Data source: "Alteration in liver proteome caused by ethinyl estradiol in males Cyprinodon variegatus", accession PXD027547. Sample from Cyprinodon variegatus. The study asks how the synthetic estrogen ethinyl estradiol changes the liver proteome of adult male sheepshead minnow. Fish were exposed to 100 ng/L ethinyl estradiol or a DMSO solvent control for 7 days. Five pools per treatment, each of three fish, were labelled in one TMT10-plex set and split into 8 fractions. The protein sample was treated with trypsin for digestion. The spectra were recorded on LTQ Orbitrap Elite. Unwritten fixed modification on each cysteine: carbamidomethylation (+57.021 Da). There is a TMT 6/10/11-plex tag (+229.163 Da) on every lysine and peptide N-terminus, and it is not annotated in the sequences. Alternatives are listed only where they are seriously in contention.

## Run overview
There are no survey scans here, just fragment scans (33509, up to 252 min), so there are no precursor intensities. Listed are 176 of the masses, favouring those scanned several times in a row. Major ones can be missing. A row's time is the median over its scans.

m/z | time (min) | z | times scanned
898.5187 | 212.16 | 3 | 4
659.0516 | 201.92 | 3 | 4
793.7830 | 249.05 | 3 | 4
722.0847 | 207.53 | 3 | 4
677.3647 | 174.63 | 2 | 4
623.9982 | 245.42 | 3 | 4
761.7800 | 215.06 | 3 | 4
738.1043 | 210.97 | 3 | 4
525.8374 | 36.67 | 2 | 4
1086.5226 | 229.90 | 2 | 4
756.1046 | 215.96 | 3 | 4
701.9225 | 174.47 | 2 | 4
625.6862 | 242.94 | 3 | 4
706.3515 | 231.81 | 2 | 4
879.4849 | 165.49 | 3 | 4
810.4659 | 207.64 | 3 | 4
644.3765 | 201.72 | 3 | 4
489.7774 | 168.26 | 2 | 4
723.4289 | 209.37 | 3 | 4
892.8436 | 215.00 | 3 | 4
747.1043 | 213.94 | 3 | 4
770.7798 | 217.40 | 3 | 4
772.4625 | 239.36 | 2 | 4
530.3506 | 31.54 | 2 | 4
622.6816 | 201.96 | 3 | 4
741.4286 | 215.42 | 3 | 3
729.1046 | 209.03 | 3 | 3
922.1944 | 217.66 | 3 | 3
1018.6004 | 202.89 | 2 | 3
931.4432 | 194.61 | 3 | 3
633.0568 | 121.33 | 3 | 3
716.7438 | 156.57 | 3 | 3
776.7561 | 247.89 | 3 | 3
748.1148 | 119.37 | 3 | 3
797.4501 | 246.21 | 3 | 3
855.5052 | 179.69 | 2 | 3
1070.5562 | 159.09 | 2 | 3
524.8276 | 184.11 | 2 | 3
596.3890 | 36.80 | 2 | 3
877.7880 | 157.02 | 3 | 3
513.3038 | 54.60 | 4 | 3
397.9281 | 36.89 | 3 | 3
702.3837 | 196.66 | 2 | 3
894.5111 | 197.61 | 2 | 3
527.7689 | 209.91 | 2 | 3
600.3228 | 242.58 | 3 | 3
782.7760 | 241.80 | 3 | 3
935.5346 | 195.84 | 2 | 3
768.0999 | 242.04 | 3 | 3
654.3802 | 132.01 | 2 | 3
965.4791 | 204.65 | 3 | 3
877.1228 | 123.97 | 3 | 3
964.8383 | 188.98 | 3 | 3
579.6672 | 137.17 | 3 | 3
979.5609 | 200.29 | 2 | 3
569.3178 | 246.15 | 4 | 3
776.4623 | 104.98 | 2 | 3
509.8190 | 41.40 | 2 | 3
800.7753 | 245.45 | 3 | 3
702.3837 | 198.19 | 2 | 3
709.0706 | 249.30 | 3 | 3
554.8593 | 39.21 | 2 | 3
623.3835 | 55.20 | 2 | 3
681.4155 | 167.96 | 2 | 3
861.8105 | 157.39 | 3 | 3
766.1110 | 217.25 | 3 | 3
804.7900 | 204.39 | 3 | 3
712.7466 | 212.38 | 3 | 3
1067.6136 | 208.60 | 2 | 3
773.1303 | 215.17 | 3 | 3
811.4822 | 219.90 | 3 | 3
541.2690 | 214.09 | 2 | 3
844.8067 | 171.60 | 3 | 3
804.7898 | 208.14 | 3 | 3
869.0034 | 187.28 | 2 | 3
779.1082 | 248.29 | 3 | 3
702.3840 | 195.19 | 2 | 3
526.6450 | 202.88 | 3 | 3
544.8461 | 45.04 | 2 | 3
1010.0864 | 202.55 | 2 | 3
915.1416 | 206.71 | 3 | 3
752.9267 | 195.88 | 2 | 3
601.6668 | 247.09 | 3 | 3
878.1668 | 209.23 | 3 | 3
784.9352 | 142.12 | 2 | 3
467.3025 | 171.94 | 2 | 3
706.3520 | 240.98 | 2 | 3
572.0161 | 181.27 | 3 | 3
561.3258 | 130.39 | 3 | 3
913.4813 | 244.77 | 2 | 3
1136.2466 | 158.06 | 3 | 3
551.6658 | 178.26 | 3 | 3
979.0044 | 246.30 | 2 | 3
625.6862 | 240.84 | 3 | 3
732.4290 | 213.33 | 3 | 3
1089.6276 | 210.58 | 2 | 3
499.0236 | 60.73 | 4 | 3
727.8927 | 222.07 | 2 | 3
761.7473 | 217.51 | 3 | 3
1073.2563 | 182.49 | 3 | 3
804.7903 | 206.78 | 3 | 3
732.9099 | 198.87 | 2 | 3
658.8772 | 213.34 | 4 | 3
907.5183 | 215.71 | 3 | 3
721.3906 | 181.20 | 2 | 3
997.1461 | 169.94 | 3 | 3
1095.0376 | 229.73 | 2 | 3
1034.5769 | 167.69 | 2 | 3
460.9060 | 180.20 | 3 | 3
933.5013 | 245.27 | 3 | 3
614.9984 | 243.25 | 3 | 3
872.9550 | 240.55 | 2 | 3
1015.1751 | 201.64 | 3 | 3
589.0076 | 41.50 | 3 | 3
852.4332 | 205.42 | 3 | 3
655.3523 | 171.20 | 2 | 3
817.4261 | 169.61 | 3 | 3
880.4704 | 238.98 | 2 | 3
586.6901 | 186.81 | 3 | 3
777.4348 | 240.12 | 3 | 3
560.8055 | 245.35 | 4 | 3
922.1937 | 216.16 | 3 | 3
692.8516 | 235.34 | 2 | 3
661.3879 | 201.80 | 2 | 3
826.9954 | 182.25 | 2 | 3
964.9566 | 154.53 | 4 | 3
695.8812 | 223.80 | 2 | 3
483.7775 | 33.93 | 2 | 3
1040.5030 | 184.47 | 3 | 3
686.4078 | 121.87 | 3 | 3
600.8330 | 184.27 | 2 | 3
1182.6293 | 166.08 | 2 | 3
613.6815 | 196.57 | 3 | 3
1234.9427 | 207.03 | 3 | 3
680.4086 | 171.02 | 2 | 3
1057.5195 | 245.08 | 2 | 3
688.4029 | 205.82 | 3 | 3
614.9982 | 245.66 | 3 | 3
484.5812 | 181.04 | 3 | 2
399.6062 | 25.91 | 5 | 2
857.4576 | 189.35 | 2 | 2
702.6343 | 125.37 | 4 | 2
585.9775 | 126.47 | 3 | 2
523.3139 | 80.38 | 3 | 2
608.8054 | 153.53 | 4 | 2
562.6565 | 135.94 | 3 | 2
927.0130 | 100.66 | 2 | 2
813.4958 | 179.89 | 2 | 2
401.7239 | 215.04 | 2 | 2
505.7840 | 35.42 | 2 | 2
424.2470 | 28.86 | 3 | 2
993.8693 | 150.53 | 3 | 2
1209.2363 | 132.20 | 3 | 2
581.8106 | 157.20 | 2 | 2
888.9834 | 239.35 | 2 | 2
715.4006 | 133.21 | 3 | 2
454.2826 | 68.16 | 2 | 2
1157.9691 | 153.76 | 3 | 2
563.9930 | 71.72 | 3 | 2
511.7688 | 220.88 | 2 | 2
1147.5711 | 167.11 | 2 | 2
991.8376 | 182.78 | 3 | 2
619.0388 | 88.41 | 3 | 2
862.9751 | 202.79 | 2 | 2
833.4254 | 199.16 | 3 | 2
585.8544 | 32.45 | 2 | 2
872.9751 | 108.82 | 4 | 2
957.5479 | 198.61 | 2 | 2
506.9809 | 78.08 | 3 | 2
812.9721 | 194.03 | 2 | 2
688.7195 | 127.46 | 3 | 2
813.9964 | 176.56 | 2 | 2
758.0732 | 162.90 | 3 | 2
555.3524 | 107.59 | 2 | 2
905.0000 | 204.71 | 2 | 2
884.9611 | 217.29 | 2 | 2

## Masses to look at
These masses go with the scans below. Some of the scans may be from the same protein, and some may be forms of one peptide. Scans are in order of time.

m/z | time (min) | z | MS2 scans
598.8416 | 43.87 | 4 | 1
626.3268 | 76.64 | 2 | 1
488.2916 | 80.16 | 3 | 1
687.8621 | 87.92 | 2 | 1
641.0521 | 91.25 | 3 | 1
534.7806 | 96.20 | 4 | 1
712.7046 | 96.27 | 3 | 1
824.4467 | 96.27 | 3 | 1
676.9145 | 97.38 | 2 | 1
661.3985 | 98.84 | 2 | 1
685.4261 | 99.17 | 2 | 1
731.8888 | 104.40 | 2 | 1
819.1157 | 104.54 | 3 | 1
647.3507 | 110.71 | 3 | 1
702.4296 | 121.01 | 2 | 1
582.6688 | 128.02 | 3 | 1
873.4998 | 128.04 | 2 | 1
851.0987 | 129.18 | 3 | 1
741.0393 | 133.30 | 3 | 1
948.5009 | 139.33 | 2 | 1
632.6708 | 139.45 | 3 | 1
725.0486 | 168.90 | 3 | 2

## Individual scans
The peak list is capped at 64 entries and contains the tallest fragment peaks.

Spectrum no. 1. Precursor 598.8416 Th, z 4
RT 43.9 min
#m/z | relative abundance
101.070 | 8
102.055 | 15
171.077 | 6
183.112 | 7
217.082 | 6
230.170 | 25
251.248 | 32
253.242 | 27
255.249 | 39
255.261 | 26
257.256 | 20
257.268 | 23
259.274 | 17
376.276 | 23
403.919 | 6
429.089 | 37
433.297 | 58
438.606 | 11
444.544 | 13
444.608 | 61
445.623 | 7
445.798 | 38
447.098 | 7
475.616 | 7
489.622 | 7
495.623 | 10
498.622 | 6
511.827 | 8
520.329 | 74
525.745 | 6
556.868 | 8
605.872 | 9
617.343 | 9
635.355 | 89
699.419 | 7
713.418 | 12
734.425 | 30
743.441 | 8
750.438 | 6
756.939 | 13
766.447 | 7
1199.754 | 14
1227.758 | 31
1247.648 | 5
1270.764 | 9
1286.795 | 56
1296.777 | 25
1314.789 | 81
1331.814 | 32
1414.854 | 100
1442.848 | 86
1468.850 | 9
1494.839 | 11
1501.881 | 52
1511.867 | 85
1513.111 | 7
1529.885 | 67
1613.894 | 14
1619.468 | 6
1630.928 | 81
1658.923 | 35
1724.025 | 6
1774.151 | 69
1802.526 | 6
First choice: RKPAQTSSQSEVDSGK 99%
Source protein: Deoxynucleotidyltransferase, terminal, interacting protein 2 (A0A3Q2DBD9)
Peaks accounted for: imm Q 101.070 | imm E 102.055 | internal SE 217.082 | whole tag 230.170 | y1 376.276 | y2 433.297 | b5-NH3(2+) 511.827 | y3 520.329 | b7-NH3(2+) 605.872 | y4-H2O 617.343 | y4 635.355 | b9-NH3(2+) 713.418 | y5 734.425 | b7 1227.758 | a8 1286.795 | b8-H2O 1296.777 | b8 1314.789 | a9 1414.854 | b9 1442.848 | a10 1501.881 | b10-H2O 1511.867 | b10 1529.885 | a11 1630.928 | b11 1658.923

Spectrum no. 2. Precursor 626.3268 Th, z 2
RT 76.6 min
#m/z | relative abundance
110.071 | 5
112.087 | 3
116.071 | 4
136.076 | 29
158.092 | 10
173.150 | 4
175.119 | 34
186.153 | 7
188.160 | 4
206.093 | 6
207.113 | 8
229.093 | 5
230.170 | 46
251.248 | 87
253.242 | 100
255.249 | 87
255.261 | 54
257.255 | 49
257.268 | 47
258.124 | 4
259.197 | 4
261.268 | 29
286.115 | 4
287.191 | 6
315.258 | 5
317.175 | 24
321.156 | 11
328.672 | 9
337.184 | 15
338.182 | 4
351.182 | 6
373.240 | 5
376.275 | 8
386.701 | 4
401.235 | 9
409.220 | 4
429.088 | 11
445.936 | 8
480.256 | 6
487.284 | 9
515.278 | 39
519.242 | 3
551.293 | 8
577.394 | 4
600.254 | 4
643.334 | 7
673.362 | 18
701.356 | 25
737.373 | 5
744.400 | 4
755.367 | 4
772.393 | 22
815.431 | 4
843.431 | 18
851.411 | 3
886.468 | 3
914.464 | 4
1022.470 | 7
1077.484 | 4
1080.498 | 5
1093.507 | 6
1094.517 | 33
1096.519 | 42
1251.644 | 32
First choice: GNNWAAAYR 99%
Source protein: Aldo-keto reductase family 7, member A3 (aflatoxin aldehyde reductase) (A0A3Q2GI98)
Peaks accounted for: imm R-NH3 112.087 | imm Y 136.076 | y1-NH3 158.092 | y1 175.119 | whole tag 230.170 | a1 259.197 | b1 287.191 | y2-NH3 321.156 | y2 338.182 | a2 373.240 | b2 401.235 | y3 409.220 | y4 480.256 | a3 487.284 | b3 515.278 | y5 551.293 | a4 673.362 | b4 701.356 | y6 737.373 | a5 744.400 | b5-NH3 755.367 | b5 772.393 | a6 815.431 | b6 843.431 | y7 851.411 | a7 886.468 | b7 914.464 | precursor 1251.644

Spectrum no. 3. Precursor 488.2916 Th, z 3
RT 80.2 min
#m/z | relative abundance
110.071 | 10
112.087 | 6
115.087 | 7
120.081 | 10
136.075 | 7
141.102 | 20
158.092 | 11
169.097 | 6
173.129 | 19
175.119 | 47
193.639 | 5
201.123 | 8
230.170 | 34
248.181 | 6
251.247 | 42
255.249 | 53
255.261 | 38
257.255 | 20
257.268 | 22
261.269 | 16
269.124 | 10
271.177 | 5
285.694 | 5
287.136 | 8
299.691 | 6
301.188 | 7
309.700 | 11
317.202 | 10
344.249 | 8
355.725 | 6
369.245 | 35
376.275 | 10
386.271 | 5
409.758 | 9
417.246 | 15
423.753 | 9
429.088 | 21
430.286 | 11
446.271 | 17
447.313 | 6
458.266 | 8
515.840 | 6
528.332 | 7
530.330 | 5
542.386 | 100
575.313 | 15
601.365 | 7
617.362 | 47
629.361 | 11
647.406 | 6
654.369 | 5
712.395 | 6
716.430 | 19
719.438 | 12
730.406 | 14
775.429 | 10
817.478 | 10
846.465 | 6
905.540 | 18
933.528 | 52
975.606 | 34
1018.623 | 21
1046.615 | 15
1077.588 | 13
First choice: RPYTVSLIER 99%
Source protein: Ribosome maturation protein SBDS (A0A3Q2C6H3)
Peaks accounted for: imm R-NH3 112.087 | imm Y 136.075 | y1-NH3 158.092 | y1 175.119 | b1(2+) 193.639 | whole tag 230.170 | y2-NH3 287.136 | b1 386.271 | y3 417.246 | b5(2+) 423.753 | b6-H2O(2+) 458.266 | y4 530.330 | y5 617.362 | b3-NH3 629.361 | y6 716.430 | b4-NH3 730.406 | y7 817.478 | a6 905.540 | b6 933.528 | a7 1018.623 | b7 1046.615 | y9 1077.588

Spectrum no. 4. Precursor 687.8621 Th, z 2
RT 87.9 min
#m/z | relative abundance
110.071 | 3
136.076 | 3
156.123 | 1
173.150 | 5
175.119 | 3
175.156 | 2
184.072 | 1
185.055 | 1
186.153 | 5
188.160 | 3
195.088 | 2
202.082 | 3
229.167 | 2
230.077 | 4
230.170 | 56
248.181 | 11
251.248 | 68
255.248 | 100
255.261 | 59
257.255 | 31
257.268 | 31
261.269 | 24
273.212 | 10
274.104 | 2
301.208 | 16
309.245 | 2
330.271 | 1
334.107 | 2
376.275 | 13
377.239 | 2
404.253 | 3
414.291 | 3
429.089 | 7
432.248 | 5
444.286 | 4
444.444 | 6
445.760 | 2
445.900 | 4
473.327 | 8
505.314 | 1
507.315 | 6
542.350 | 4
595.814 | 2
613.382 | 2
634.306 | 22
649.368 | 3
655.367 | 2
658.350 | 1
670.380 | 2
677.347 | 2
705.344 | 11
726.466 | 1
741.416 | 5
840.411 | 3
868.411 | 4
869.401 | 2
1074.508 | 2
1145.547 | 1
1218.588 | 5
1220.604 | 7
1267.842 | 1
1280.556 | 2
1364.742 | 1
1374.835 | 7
First choice: AMSDAYMK 99%
Source protein: Annexin (A0A3Q2CUX3)
Peaks accounted for: imm Y 136.076 | whole tag 230.170 | a1 273.212 | b1 301.208 | y1 376.275 | a2 404.253 | b2 432.248 | y2 507.315 | b4 634.306 | y3 670.380 | a5 677.347 | b5 705.344 | y4 741.416 | a6 840.411 | b6 868.411 | y7 1074.508

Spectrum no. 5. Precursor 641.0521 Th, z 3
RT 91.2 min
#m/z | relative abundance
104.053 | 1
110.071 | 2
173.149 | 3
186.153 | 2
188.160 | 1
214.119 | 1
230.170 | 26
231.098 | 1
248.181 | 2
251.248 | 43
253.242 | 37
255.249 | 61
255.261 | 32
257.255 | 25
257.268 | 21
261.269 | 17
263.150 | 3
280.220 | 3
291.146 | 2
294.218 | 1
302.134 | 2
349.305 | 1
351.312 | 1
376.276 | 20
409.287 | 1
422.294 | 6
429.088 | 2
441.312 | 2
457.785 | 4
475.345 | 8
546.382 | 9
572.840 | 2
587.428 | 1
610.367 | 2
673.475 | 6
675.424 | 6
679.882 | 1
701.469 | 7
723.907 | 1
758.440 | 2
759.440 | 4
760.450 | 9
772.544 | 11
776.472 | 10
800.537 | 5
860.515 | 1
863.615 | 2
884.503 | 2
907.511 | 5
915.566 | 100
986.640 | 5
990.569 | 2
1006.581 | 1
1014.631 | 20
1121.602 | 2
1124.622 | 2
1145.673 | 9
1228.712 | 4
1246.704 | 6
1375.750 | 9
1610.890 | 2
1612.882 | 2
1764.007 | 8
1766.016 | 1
First choice: KNVDVMTEAVK 99%
Source protein: Nucleolar protein 56 (A0A3Q2G0J5)
Peaks accounted for: imm M 104.053 | internal NV 214.119 | whole tag 230.170 | internal TE 231.098 | b1(2+) 294.218 | internal TEA 302.134 | y1 376.276 | y2 475.345 | y3 546.382 | b1 587.428 | a2 673.475 | y4 675.424 | b2 701.469 | b9(2+) 723.907 | y5-NH3 759.440 | a3 772.544 | y5 776.472 | b3 800.537 | y6 907.511 | b4 915.566 | a5 986.640 | y7 1006.581 | b5 1014.631 | y8 1121.602 | b6 1145.673 | b7-H2O 1228.712

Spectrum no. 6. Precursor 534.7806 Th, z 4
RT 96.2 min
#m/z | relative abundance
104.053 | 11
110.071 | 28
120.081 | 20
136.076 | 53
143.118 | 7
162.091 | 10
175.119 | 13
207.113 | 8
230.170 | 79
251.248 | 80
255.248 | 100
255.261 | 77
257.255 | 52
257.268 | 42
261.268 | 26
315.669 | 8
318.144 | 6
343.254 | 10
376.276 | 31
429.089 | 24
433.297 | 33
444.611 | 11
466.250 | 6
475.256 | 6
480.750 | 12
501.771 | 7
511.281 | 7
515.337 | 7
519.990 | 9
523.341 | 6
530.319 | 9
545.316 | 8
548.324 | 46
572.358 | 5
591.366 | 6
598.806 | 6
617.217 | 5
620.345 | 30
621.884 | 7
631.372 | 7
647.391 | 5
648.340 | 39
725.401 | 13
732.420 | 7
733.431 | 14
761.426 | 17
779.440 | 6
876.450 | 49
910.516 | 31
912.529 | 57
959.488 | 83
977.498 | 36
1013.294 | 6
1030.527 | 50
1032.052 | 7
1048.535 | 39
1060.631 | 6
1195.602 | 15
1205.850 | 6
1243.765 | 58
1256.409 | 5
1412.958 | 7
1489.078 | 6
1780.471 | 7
First choice: GHSHLDTAFMYVDGK 99%
Source protein: Aldo-keto reductase family 7, member A3 (aflatoxin aldehyde reductase) (A0A3Q2GI98)
Peaks accounted for: imm M 104.053 | imm H 110.071 | imm F 120.081 | imm Y 136.076 | whole tag 230.170 | b4-H2O(2+) 315.669 | y1 376.276 | y2 433.297 | b3 511.281 | y3 548.324 | a4 620.345 | y4 647.391 | b4 648.340 | a5 733.431 | b5 761.426 | b6 876.450 | b7-H2O 959.488 | b7 977.498 | b8-H2O 1030.527 | b8 1048.535 | b9 1195.602

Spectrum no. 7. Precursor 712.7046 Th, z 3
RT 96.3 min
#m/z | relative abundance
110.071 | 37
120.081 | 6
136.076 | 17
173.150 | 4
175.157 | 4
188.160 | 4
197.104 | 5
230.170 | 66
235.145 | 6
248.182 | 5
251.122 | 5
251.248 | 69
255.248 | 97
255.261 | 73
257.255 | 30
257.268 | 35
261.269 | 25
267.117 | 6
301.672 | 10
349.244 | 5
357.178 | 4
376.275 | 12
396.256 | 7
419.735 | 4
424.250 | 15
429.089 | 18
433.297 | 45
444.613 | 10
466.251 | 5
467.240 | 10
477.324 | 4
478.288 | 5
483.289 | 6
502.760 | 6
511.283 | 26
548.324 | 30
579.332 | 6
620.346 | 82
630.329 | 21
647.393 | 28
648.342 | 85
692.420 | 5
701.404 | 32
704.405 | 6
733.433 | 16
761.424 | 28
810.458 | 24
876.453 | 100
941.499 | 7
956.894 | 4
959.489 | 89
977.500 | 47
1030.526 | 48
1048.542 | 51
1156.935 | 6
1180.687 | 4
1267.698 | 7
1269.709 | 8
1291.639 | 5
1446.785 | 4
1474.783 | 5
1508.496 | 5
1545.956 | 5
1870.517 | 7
Same neutral mass as scan 6, at another charge and at about the same time. Shared peaks include that scan's b5, b6, b7, b8, y1, y2, y3 and y4.
First choice: GHSHLDTAFMYVDGK 99%
Source protein: Aldo-keto reductase family 7, member A3 (aflatoxin aldehyde reductase) (A0A3Q2GI98)
Peaks accounted for: imm H 110.071 | imm F 120.081 | imm Y 136.076 | whole tag 230.170 | y1 376.275 | a2 396.256 | b2 424.250 | y2 433.297 | a3 483.289 | b3 511.283 | y3 548.324 | a4 620.346 | b4-H2O 630.329 | y4 647.393 | b4 648.342 | a5 733.433 | b5 761.424 | y5 810.458 | b6 876.453 | y6 941.499 | b7-H2O 959.489 | b7 977.500 | b8-H2O 1030.526 | b8 1048.542

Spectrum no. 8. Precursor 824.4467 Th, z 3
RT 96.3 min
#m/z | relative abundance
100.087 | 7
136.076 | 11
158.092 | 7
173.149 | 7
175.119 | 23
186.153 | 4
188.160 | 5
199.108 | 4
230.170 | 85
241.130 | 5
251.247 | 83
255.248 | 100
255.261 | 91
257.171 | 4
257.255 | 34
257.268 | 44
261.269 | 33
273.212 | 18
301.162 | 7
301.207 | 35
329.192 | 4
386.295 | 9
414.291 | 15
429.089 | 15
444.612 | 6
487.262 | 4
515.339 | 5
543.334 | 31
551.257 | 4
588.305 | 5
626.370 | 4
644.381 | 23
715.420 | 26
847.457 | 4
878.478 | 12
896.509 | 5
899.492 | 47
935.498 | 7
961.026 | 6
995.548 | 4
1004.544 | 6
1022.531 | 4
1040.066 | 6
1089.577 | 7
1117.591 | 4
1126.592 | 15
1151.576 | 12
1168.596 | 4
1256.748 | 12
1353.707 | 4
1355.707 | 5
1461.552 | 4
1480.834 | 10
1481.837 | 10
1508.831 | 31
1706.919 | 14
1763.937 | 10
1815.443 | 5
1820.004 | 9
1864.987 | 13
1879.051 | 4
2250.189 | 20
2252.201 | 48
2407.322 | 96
First choice: ALETAYGSEKPTLTSAAM[+15.9949]R 99%
Source protein: Aldo-keto reductase family 7, member A3 (aflatoxin aldehyde reductase) (A0A3Q2GI98)
Peaks accounted for: imm Y 136.076 | y1-NH3 158.092 | y1 175.119 | whole tag 230.170 | a1 273.212 | b1 301.207 | y3-CH4SO 329.192 | a2 386.295 | b2 414.291 | y5-CH4SO 487.262 | a3 515.339 | b3 543.334 | y5 551.257 | y6-CH4SO 588.305 | b4-H2O 626.370 | b4 644.381 | b5 715.420 | b6 878.478 | y9-CH4SO 899.492 | b7 935.498 | b14(2+) 961.026 | b15-H2O(2+) 995.548 | b15(2+) 1004.544 | b8 1022.531 | b16(2+) 1040.066 | b9 1151.576 | y10-CH4SO 1256.748 | a10 1480.834 | a10 isotope 1481.837 | b10 1508.831 | b12 1706.919 | y15-CH4SO 1763.937 | b13 1820.004 | y16-CH4SO 1864.987

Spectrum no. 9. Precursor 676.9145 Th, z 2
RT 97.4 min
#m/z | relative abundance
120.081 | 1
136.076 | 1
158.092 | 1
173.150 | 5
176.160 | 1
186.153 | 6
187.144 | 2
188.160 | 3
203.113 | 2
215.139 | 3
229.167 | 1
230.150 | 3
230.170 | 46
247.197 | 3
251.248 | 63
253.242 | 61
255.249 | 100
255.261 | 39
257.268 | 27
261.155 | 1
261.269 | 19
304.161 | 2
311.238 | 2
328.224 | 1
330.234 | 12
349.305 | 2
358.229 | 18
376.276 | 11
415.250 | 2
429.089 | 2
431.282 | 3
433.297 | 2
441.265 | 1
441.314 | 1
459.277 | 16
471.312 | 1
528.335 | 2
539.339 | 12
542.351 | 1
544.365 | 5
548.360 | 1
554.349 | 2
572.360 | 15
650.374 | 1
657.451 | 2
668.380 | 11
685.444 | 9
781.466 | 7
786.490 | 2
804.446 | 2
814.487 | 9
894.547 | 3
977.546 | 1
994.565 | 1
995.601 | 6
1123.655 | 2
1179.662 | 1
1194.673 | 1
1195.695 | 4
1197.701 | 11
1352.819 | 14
First choice: QTLIEYK 99%
Source protein: Annexin (A0A3Q2CUX3)
Peaks accounted for: imm Y 136.076 | whole tag 230.170 | internal TLI 328.224 | a1 330.234 | b1 358.229 | y1 376.276 | a2 431.282 | b2-H2O 441.265 | b2 459.277 | y2 539.339 | a3 544.365 | b3-H2O 554.349 | b3 572.360 | y3-H2O 650.374 | a4 657.451 | y3 668.380 | b4 685.444 | y4 781.466 | a5 786.490 | b5 814.487 | y5 894.547 | b6 977.546 | y6 995.601 | precursor 1352.819

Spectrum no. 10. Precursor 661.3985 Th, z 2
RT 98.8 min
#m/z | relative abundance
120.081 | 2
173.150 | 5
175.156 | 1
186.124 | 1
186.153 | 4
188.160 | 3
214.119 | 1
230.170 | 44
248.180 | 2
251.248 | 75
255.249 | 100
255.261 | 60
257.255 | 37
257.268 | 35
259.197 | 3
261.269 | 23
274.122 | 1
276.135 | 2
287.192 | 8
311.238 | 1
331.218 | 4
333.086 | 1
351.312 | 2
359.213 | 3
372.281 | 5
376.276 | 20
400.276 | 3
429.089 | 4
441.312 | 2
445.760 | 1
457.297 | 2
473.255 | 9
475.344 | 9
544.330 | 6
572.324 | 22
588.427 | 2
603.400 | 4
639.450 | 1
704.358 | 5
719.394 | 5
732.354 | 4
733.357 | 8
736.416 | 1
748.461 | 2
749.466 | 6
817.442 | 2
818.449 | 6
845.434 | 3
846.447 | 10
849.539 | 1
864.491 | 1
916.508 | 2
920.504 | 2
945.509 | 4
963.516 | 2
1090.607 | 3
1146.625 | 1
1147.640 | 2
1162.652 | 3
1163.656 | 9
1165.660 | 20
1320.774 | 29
First choice: ENVFQVK 65%
Source protein: Amine oxidase (A0A3Q2ECD6), if the peptide is right
Peaks accounted for: imm F 120.081 | whole tag 230.170 | a1 331.218 | b1 359.213 | y1 376.276 | b2 473.255 | y2 475.344 | a3 544.330 | b3 572.324 | y3 603.400 | b4 719.394 | y5 849.539
Further peaks fit a co-eluting peptide: GLGDCLVK (2+), giving b2 400.276 | b3 457.297 | y3 588.427 | b5 732.354 | y4 748.461 | b6 845.434 | y6 920.504

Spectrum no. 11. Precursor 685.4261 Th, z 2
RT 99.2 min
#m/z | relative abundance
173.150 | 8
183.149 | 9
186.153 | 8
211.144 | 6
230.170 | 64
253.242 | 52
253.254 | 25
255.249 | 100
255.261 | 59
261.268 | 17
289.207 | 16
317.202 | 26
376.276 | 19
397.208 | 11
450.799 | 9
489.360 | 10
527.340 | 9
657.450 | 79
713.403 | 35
First choice: SPLADPALK 85%
Source protein: FGGY carbohydrate kinase domain-containing protein (A0A3Q2GJF6)
Peaks accounted for: whole tag 230.170 | a1 289.207 | b1 317.202 | y1 376.276 | internal PLAD 397.208 | y2 489.360 | b3 527.340 | y4 657.450 | b5 713.403

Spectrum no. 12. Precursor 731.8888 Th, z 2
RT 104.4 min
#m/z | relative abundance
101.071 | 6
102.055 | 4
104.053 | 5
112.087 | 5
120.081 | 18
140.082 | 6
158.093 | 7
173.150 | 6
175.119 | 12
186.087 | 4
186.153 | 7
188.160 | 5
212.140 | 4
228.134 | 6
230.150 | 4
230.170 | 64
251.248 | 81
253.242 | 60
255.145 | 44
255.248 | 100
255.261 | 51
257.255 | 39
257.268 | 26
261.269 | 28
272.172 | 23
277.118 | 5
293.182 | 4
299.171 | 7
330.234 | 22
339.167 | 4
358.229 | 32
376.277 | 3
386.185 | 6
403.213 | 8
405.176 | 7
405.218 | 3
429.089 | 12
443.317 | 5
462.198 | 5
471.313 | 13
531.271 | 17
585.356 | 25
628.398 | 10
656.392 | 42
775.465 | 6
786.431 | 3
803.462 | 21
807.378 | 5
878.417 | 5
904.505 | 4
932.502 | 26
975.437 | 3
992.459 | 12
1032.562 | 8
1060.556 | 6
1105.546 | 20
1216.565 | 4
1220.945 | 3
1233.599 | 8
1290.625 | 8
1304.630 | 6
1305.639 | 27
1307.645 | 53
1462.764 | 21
First choice: QLNAFEQMPR 99%
Source protein: Amine oxidase (A0A3Q2ECD6)
Peaks accounted for: imm Q 101.071 | imm E 102.055 | imm M 104.053 | imm R-NH3 112.087 | imm F 120.081 | y1-NH3 158.093 | y1 175.119 | whole tag 230.170 | y2-NH3 255.145 | y2 272.172 | internal LNA 299.171 | a1 330.234 | b1 358.229 | y3-NH3 386.185 | y3 403.213 | internal FEQ 405.176 | a2 443.317 | internal NAFE 462.198 | b2 471.313 | y4 531.271 | b3 585.356 | a4 628.398 | b4 656.392 | a5 775.465 | b5-NH3 786.431 | b5 803.462 | y6 807.378 | y7 878.417 | a6 904.505 | b6 932.502 | y8-NH3 975.437 | y8 992.459 | a7 1032.562 | b7 1060.556 | y9 1105.546 | precursor 1462.764

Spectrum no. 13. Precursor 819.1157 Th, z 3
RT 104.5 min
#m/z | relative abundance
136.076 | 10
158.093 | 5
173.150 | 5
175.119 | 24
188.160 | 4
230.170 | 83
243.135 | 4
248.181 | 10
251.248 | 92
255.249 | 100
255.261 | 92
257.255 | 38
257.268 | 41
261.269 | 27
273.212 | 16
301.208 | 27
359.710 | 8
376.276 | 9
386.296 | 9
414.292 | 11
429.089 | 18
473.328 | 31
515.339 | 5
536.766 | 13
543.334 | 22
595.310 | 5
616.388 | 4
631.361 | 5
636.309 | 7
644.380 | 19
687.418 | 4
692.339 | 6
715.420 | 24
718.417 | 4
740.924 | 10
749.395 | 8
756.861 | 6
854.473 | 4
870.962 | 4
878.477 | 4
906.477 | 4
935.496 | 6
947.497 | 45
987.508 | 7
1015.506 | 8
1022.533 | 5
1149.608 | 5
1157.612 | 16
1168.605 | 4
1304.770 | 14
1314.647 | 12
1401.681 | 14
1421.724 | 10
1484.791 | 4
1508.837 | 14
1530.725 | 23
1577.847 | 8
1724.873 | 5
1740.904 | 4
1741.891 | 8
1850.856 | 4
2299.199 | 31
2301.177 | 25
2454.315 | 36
Relative to scan 8, this peptide measures about 15.99 Da lighter. Recurring here: scan 8's b3, b4, b5, b6, b7, b8, b10 and y1.
First choice: ALETAYGSEKPTLTSAAMR 99%
Source protein: Aldo-keto reductase family 7, member A3 (aflatoxin aldehyde reductase) (A0A3Q2GI98)
Peaks accounted for: imm Y 136.076 | y1-NH3 158.093 | y1 175.119 | whole tag 230.170 | a1 273.212 | b1 301.208 | a2 386.296 | b2 414.292 | a3 515.339 | b3 543.334 | a4 616.388 | internal GSEK 631.361 | y6 636.309 | b4 644.380 | a5 687.418 | b5 715.420 | y7 749.395 | y14(2+) 870.962 | b6 878.477 | y15(2+) 906.477 | b7 935.496 | y9 947.497 | b8 1022.533 | y10 1304.770 | b10 1508.837 | y13 1577.847 | y14 1740.904

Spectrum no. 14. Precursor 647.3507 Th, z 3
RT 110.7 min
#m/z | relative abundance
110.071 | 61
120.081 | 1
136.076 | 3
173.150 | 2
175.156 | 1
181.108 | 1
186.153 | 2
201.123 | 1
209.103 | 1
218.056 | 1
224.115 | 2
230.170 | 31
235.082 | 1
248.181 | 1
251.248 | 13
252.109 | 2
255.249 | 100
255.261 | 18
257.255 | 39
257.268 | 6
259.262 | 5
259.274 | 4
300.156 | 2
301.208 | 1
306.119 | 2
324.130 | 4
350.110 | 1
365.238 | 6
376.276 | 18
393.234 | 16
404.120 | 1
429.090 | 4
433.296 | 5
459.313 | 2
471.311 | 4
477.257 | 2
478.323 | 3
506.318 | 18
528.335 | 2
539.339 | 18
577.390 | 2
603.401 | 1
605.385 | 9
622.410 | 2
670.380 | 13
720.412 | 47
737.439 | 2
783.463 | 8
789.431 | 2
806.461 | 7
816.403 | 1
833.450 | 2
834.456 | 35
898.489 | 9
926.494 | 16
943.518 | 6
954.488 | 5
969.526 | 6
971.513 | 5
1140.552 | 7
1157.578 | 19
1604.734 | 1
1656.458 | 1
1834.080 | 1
First choice: YLVDNHADLMYK 99%
Source protein: Transmembrane protein 254 (A0A3Q2DRS1)
Peaks accounted for: imm H 110.071 | imm Y 136.076 | internal HA-CO 181.108 | internal HA 209.103 | internal NH-CO 224.115 | whole tag 230.170 | internal NH 252.109 | internal ADL 300.156 | internal HAD 324.130 | a1 365.238 | y1 376.276 | b1 393.234 | b6-H2O(2+) 477.257 | a2 478.323 | b2 506.318 | y2 539.339 | a3 577.390 | b3 605.385 | y3 670.380 | b4 720.412 | y4 783.463 | a5 806.461 | b5 834.456 | y5 898.489 | a6 943.518 | b6-NH3 954.488 | y6 969.526 | b6 971.513 | b8-NH3 1140.552 | b8 1157.578

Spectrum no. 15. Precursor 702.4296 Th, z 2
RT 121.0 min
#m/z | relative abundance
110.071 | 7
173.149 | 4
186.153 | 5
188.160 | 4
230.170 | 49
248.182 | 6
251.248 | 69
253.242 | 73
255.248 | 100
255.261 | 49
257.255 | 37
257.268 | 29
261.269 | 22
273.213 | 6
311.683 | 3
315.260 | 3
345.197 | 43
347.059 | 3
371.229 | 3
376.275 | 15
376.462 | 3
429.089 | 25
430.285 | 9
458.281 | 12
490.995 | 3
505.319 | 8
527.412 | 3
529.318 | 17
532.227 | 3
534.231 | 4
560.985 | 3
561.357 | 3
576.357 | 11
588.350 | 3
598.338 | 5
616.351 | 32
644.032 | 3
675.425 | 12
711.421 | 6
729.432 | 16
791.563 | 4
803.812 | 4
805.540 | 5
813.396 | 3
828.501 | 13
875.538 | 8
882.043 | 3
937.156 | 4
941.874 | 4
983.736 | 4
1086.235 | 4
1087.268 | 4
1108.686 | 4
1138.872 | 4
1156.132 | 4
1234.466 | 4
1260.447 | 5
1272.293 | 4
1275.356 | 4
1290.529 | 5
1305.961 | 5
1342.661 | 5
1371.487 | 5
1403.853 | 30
First choice: DIASIVAEK 99%
Source protein: Ribosome maturation protein SBDS (A0A3Q2C6H3)
Peaks accounted for: whole tag 230.170 | b1 345.197 | internal ASIV 371.229 | y1 376.275 | a2 430.285 | b2 458.281 | y2 505.319 | b3 529.318 | y3 576.357 | b4-H2O 598.338 | b4 616.351 | y4 675.425 | b5-H2O 711.421 | b5 729.432 | b6 828.501 | y6 875.538 | precursor 1403.853

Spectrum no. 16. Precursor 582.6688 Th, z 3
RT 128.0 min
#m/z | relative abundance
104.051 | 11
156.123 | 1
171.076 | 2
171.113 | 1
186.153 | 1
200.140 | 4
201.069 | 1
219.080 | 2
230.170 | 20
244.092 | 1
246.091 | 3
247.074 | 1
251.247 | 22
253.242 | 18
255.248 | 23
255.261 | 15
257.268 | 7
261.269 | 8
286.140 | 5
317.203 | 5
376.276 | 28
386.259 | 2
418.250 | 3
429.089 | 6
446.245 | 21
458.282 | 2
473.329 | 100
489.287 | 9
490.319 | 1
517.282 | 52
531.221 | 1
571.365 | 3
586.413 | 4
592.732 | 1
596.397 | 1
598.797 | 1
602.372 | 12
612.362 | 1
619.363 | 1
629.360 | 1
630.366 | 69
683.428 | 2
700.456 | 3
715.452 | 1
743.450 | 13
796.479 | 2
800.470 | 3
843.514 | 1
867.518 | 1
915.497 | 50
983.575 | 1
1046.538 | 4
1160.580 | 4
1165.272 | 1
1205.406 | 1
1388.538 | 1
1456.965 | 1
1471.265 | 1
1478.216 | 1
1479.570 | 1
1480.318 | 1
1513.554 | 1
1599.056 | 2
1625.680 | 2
First choice: SEAIIGDMNLPK 99%
Source protein: Aldo-keto reductase family 7, member A3 (aflatoxin aldehyde reductase) (A0A3Q2GI98)
Peaks accounted for: imm M 104.051 | internal IG 171.113 | internal DM-CO 219.080 | whole tag 230.170 | internal MN 246.091 | internal DM 247.074 | internal IGD 286.140 | b1 317.203 | y1 376.276 | a2 418.250 | b2 446.245 | y2 473.329 | a3 489.287 | b3 517.282 | y3 586.413 | a4 602.372 | b4 630.366 | y4-NH3 683.428 | y4 700.456 | a5 715.452 | b5 743.450 | b6 800.470 | b7 915.497 | b8 1046.538 | b9 1160.580

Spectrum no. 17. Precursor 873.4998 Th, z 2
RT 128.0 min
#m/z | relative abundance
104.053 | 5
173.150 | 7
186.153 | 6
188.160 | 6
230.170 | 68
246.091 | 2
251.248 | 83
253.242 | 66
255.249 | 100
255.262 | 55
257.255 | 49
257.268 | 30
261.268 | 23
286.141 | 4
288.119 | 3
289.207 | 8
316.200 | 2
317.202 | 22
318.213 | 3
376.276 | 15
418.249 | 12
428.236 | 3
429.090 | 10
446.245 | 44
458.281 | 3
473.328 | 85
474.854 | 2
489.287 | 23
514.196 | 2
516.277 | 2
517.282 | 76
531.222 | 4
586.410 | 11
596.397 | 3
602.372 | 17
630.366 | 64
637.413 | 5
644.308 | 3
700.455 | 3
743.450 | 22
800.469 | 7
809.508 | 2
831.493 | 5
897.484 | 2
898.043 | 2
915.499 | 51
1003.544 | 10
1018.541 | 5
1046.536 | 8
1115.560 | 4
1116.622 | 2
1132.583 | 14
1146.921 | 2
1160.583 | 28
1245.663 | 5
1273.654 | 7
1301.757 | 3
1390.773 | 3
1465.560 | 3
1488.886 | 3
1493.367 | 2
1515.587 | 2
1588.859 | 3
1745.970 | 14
Same neutral mass as scan 16, in a different charge state and at about the same time. Recurring here: scan 16's b6, b7, b8, b9, y1, y2, y3 and y4.
First choice: SEAIIGDMNLPK 99%
Source protein: Aldo-keto reductase family 7, member A3 (aflatoxin aldehyde reductase) (A0A3Q2GI98)
Peaks accounted for: imm M 104.053 | whole tag 230.170 | internal MN 246.091 | internal IGD 286.141 | a1 289.207 | b1 317.202 | y1 376.276 | a2 418.249 | b2-H2O 428.236 | b2 446.245 | y2 473.328 | a3 489.287 | b3 517.282 | y3 586.410 | a4 602.372 | b4 630.366 | y4 700.455 | b5 743.450 | b6 800.469 | y5 831.493 | b7-H2O 897.484 | b7 915.499 | y7 1003.544 | a8 1018.541 | b8 1046.536 | y8 1116.622 | a9 1132.583 | b9 1160.583 | a10 1245.663 | b10 1273.654

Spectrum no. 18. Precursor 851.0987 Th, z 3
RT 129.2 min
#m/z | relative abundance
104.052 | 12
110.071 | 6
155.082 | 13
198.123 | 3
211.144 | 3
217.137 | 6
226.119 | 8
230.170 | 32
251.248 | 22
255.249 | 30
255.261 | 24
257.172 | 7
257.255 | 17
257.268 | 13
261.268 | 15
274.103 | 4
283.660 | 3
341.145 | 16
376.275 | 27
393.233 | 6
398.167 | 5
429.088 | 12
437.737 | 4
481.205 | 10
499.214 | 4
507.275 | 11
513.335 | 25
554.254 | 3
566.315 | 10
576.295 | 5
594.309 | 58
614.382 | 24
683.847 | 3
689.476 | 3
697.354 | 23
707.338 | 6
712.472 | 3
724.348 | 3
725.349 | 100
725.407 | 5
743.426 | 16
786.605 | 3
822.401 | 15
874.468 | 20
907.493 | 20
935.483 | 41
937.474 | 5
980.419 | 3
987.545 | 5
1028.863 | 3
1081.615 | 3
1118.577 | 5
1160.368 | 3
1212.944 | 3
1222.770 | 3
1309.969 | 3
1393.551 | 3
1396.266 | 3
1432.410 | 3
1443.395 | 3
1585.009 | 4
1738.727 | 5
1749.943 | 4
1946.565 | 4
First choice: YNSMPLPGADGTMLMETHK 99%
Source protein: Copper transport protein (A0A3Q2DL46)
Peaks accounted for: imm M 104.052 | imm H 110.071 | internal PG 155.082 | internal PL 211.144 | internal PGA 226.119 | whole tag 230.170 | y2(2+) 257.172 | internal DGT 274.103 | internal PGAD 341.145 | y1 376.275 | b1 393.233 | internal PGADG 398.167 | y5(2+) 437.737 | internal PGADGT 499.214 | b2 507.275 | y2 513.335 | a3 566.315 | b3-H2O 576.295 | b3 594.309 | y3 614.382 | a4 697.354 | b4-H2O 707.338 | b4 725.349 | y4-H2O 725.407 | y4 743.426 | b5 822.401 | y5 874.468 | a6 907.493 | b6 935.483 | y6 987.545 | y7 1118.577

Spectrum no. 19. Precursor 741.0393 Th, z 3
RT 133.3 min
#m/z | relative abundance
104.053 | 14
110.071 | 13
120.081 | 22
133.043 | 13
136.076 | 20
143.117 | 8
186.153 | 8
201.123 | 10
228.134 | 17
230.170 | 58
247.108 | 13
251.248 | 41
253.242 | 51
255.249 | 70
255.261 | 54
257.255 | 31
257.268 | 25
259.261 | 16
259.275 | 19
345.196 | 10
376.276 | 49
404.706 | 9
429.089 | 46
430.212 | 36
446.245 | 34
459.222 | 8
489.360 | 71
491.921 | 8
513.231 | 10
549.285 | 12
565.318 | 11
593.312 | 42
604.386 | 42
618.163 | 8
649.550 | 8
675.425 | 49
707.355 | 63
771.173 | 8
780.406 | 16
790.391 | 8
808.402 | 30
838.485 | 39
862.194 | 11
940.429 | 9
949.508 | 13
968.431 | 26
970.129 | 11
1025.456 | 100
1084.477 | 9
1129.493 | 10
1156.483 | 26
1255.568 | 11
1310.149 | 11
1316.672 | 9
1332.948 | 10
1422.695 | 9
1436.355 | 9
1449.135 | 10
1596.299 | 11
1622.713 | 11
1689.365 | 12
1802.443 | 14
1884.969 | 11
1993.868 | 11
First choice: DTFNTCGMVQYADIK 99%
Source protein: Heterogeneous nuclear ribonucleoprotein M (A0A3Q2DFE2)
Peaks accounted for: imm M 104.053 | imm F 120.081 | imm C(cam) 133.043 | imm Y 136.076 | internal VQ 228.134 | whole tag 230.170 | b1 345.196 | y1 376.276 | b2 446.245 | y2 489.360 | a3 565.318 | b3 593.312 | y3 604.386 | y4 675.425 | b4 707.355 | a5 780.406 | b5-H2O 790.391 | b5 808.402 | y5 838.485 | y6-NH3 949.508 | b6 968.431 | b7 1025.456 | b8 1156.483 | b9 1255.568

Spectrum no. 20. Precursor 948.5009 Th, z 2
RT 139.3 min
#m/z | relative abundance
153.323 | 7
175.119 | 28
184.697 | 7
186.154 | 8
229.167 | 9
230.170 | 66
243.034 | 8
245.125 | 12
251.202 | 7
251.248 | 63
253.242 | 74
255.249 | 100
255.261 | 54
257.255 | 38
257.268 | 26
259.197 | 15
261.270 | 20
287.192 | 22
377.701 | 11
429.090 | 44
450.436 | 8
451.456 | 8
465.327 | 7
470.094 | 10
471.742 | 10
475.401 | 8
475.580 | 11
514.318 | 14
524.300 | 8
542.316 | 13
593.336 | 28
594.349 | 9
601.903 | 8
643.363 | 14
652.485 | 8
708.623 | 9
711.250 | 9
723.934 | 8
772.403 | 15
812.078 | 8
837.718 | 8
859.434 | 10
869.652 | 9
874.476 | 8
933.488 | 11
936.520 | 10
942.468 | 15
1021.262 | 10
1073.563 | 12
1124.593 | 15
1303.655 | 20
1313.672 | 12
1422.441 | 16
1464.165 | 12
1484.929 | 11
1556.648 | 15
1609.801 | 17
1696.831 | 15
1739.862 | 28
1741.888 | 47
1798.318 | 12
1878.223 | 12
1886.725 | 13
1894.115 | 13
First choice: GPGTTESTLTEIFASR 99%
Source protein: Annexin (A0A3Q2CUX3)
Peaks accounted for: y1 175.119 | whole tag 230.170 | y2-NH3 245.125 | a1 259.197 | b1 287.192 | a4 514.318 | b4-H2O 524.300 | b4 542.316 | y5 593.336 | b5 643.363 | b6 772.403 | b7 859.434 | y8 936.520 | b8-H2O 942.468 | b9 1073.563 | y10 1124.593 | b11 1303.655 | y15 1609.801

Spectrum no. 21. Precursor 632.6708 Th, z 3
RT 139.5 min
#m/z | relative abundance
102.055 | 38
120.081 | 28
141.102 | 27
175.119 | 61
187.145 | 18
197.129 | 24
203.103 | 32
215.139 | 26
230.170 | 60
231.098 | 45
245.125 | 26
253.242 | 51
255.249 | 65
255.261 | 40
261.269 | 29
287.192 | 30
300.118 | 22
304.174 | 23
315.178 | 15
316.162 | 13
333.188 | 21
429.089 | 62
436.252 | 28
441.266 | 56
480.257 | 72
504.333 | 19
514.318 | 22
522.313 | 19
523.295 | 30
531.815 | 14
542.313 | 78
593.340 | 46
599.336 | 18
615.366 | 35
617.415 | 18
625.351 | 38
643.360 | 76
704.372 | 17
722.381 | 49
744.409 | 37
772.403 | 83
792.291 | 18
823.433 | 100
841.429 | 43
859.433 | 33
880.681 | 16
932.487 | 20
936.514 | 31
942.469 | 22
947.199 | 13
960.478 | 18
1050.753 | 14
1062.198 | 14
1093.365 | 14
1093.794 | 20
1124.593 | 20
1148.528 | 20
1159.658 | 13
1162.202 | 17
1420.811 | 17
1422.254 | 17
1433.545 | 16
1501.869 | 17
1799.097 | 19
Same neutral mass as scan 20, at another charge and at about the same time. The peaks in common include that scan's b4, b5, b6, b7, y1, y5, y8 and y10.
First choice: GPGTTESTLTEIFASR 99%
Source protein: Annexin (A0A3Q2CUX3)
Peaks accounted for: imm E 102.055 | imm F 120.081 | y1 175.119 | internal TL-CO 187.145 | internal TL-H2O 197.129 | internal TT 203.103 | internal TL 215.139 | whole tag 230.170 | internal TE 231.098 | y2-NH3 245.125 | b1 287.192 | y3-H2O 315.178 | y3-NH3 316.162 | y3 333.188 | b3 441.266 | y4 480.257 | a4 514.318 | b4 542.313 | y5 593.340 | a5 615.366 | b5-H2O 625.351 | b5 643.360 | y6-H2O 704.372 | y6 722.381 | a6 744.409 | b6 772.403 | y7 823.433 | b7-H2O 841.429 | b7 859.433 | a8 932.487 | y8 936.514 | b8-H2O 942.469 | b8 960.478 | y10 1124.593

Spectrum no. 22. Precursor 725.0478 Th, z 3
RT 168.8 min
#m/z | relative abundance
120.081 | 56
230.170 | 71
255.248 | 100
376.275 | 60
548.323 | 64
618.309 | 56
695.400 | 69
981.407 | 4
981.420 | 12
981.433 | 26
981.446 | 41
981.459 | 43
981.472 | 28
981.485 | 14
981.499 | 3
First choice: IDCFSELPTSVFGDK 90%
Source protein: Nucleolar protein 56 (A0A3Q2G0J5)
Peaks accounted for: imm F 120.081 | whole tag 230.170 | y1 376.275 | y3 548.323 | b3 618.309 | y4 695.400 | b6 981.459

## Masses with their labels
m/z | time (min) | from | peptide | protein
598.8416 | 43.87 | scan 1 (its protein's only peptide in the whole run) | RKPAQTSSQSEVDSGK | Deoxynucleotidyltransferase, terminal, interacting protein 2 (A0A3Q2DBD9) (rests on one peptide)
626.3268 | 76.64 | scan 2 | GNNWAAAYR | Aldo-keto reductase family 7, member A3 (aflatoxin aldehyde reductase) (A0A3Q2GI98)
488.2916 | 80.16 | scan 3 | RPYTVSLIER | Ribosome maturation protein SBDS (A0A3Q2C6H3)
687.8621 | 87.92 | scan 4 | AMSDAYMK | Annexin (A0A3Q2CUX3)
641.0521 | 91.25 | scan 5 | KNVDVMTEAVK | Nucleolar protein 56 (A0A3Q2G0J5)
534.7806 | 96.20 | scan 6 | GHSHLDTAFMYVDGK | Aldo-keto reductase family 7, member A3 (aflatoxin aldehyde reductase) (A0A3Q2GI98)
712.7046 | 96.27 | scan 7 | GHSHLDTAFMYVDGK | Aldo-keto reductase family 7, member A3 (aflatoxin aldehyde reductase) (A0A3Q2GI98)
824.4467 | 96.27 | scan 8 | ALETAYGSEKPTLTSAAM[+15.9949]R | Aldo-keto reductase family 7, member A3 (aflatoxin aldehyde reductase) (A0A3Q2GI98)
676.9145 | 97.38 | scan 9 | QTLIEYK | Annexin (A0A3Q2CUX3)
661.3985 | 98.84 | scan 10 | ENVFQVK (uncertain) | Amine oxidase (A0A3Q2ECD6), if the peptide is right
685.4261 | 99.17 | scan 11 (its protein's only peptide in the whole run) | SPLADPALK | FGGY carbohydrate kinase domain-containing protein (A0A3Q2GJF6) (rests on one peptide)
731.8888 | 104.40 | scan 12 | QLNAFEQMPR | Amine oxidase (A0A3Q2ECD6)
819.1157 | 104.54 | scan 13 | ALETAYGSEKPTLTSAAMR | Aldo-keto reductase family 7, member A3 (aflatoxin aldehyde reductase) (A0A3Q2GI98)
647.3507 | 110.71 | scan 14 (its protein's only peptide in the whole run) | YLVDNHADLMYK | Transmembrane protein 254 (A0A3Q2DRS1) (rests on one peptide)
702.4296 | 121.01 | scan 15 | DIASIVAEK | Ribosome maturation protein SBDS (A0A3Q2C6H3)
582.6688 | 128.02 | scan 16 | SEAIIGDMNLPK | Aldo-keto reductase family 7, member A3 (aflatoxin aldehyde reductase) (A0A3Q2GI98)
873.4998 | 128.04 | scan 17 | SEAIIGDMNLPK | Aldo-keto reductase family 7, member A3 (aflatoxin aldehyde reductase) (A0A3Q2GI98)
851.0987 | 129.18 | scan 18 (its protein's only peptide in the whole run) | YNSMPLPGADGTMLMETHK | Copper transport protein (A0A3Q2DL46) (rests on one peptide)
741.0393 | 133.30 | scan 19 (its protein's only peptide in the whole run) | DTFNTCGMVQYADIK | Heterogeneous nuclear ribonucleoprotein M (A0A3Q2DFE2) (rests on one peptide)
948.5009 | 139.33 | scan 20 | GPGTTESTLTEIFASR | Annexin (A0A3Q2CUX3)
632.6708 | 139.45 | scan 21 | GPGTTESTLTEIFASR | Annexin (A0A3Q2CUX3)
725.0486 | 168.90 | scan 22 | IDCFSELPTSVFGDK | Nucleolar protein 56 (A0A3Q2G0J5)

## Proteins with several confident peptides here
- Scans 2, 6, 7, 8, 13, 16 and 17: 4 peptides of Aldo-keto reductase family 7, member A3 (aflatoxin aldehyde reductase) (A0A3Q2GI98). These scans cover residues 65-91, 246-254 and 272-290 of its 352 residues.
- Scans 3 and 15: 2 peptides of Ribosome maturation protein SBDS (A0A3Q2C6H3). These scans cover residues 110-118 and 126-135 of its 249 residues.
- Scans 4, 9, 20 and 21: 3 peptides of Annexin (A0A3Q2CUX3). These scans cover residues 122-137, 144-151 and 228-234 of its 340 residues.
- Scans 5 and 22: 2 peptides of Nucleolar protein 56 (A0A3Q2G0J5). These scans cover residues 407-421 and 441-451 of its 586 residues.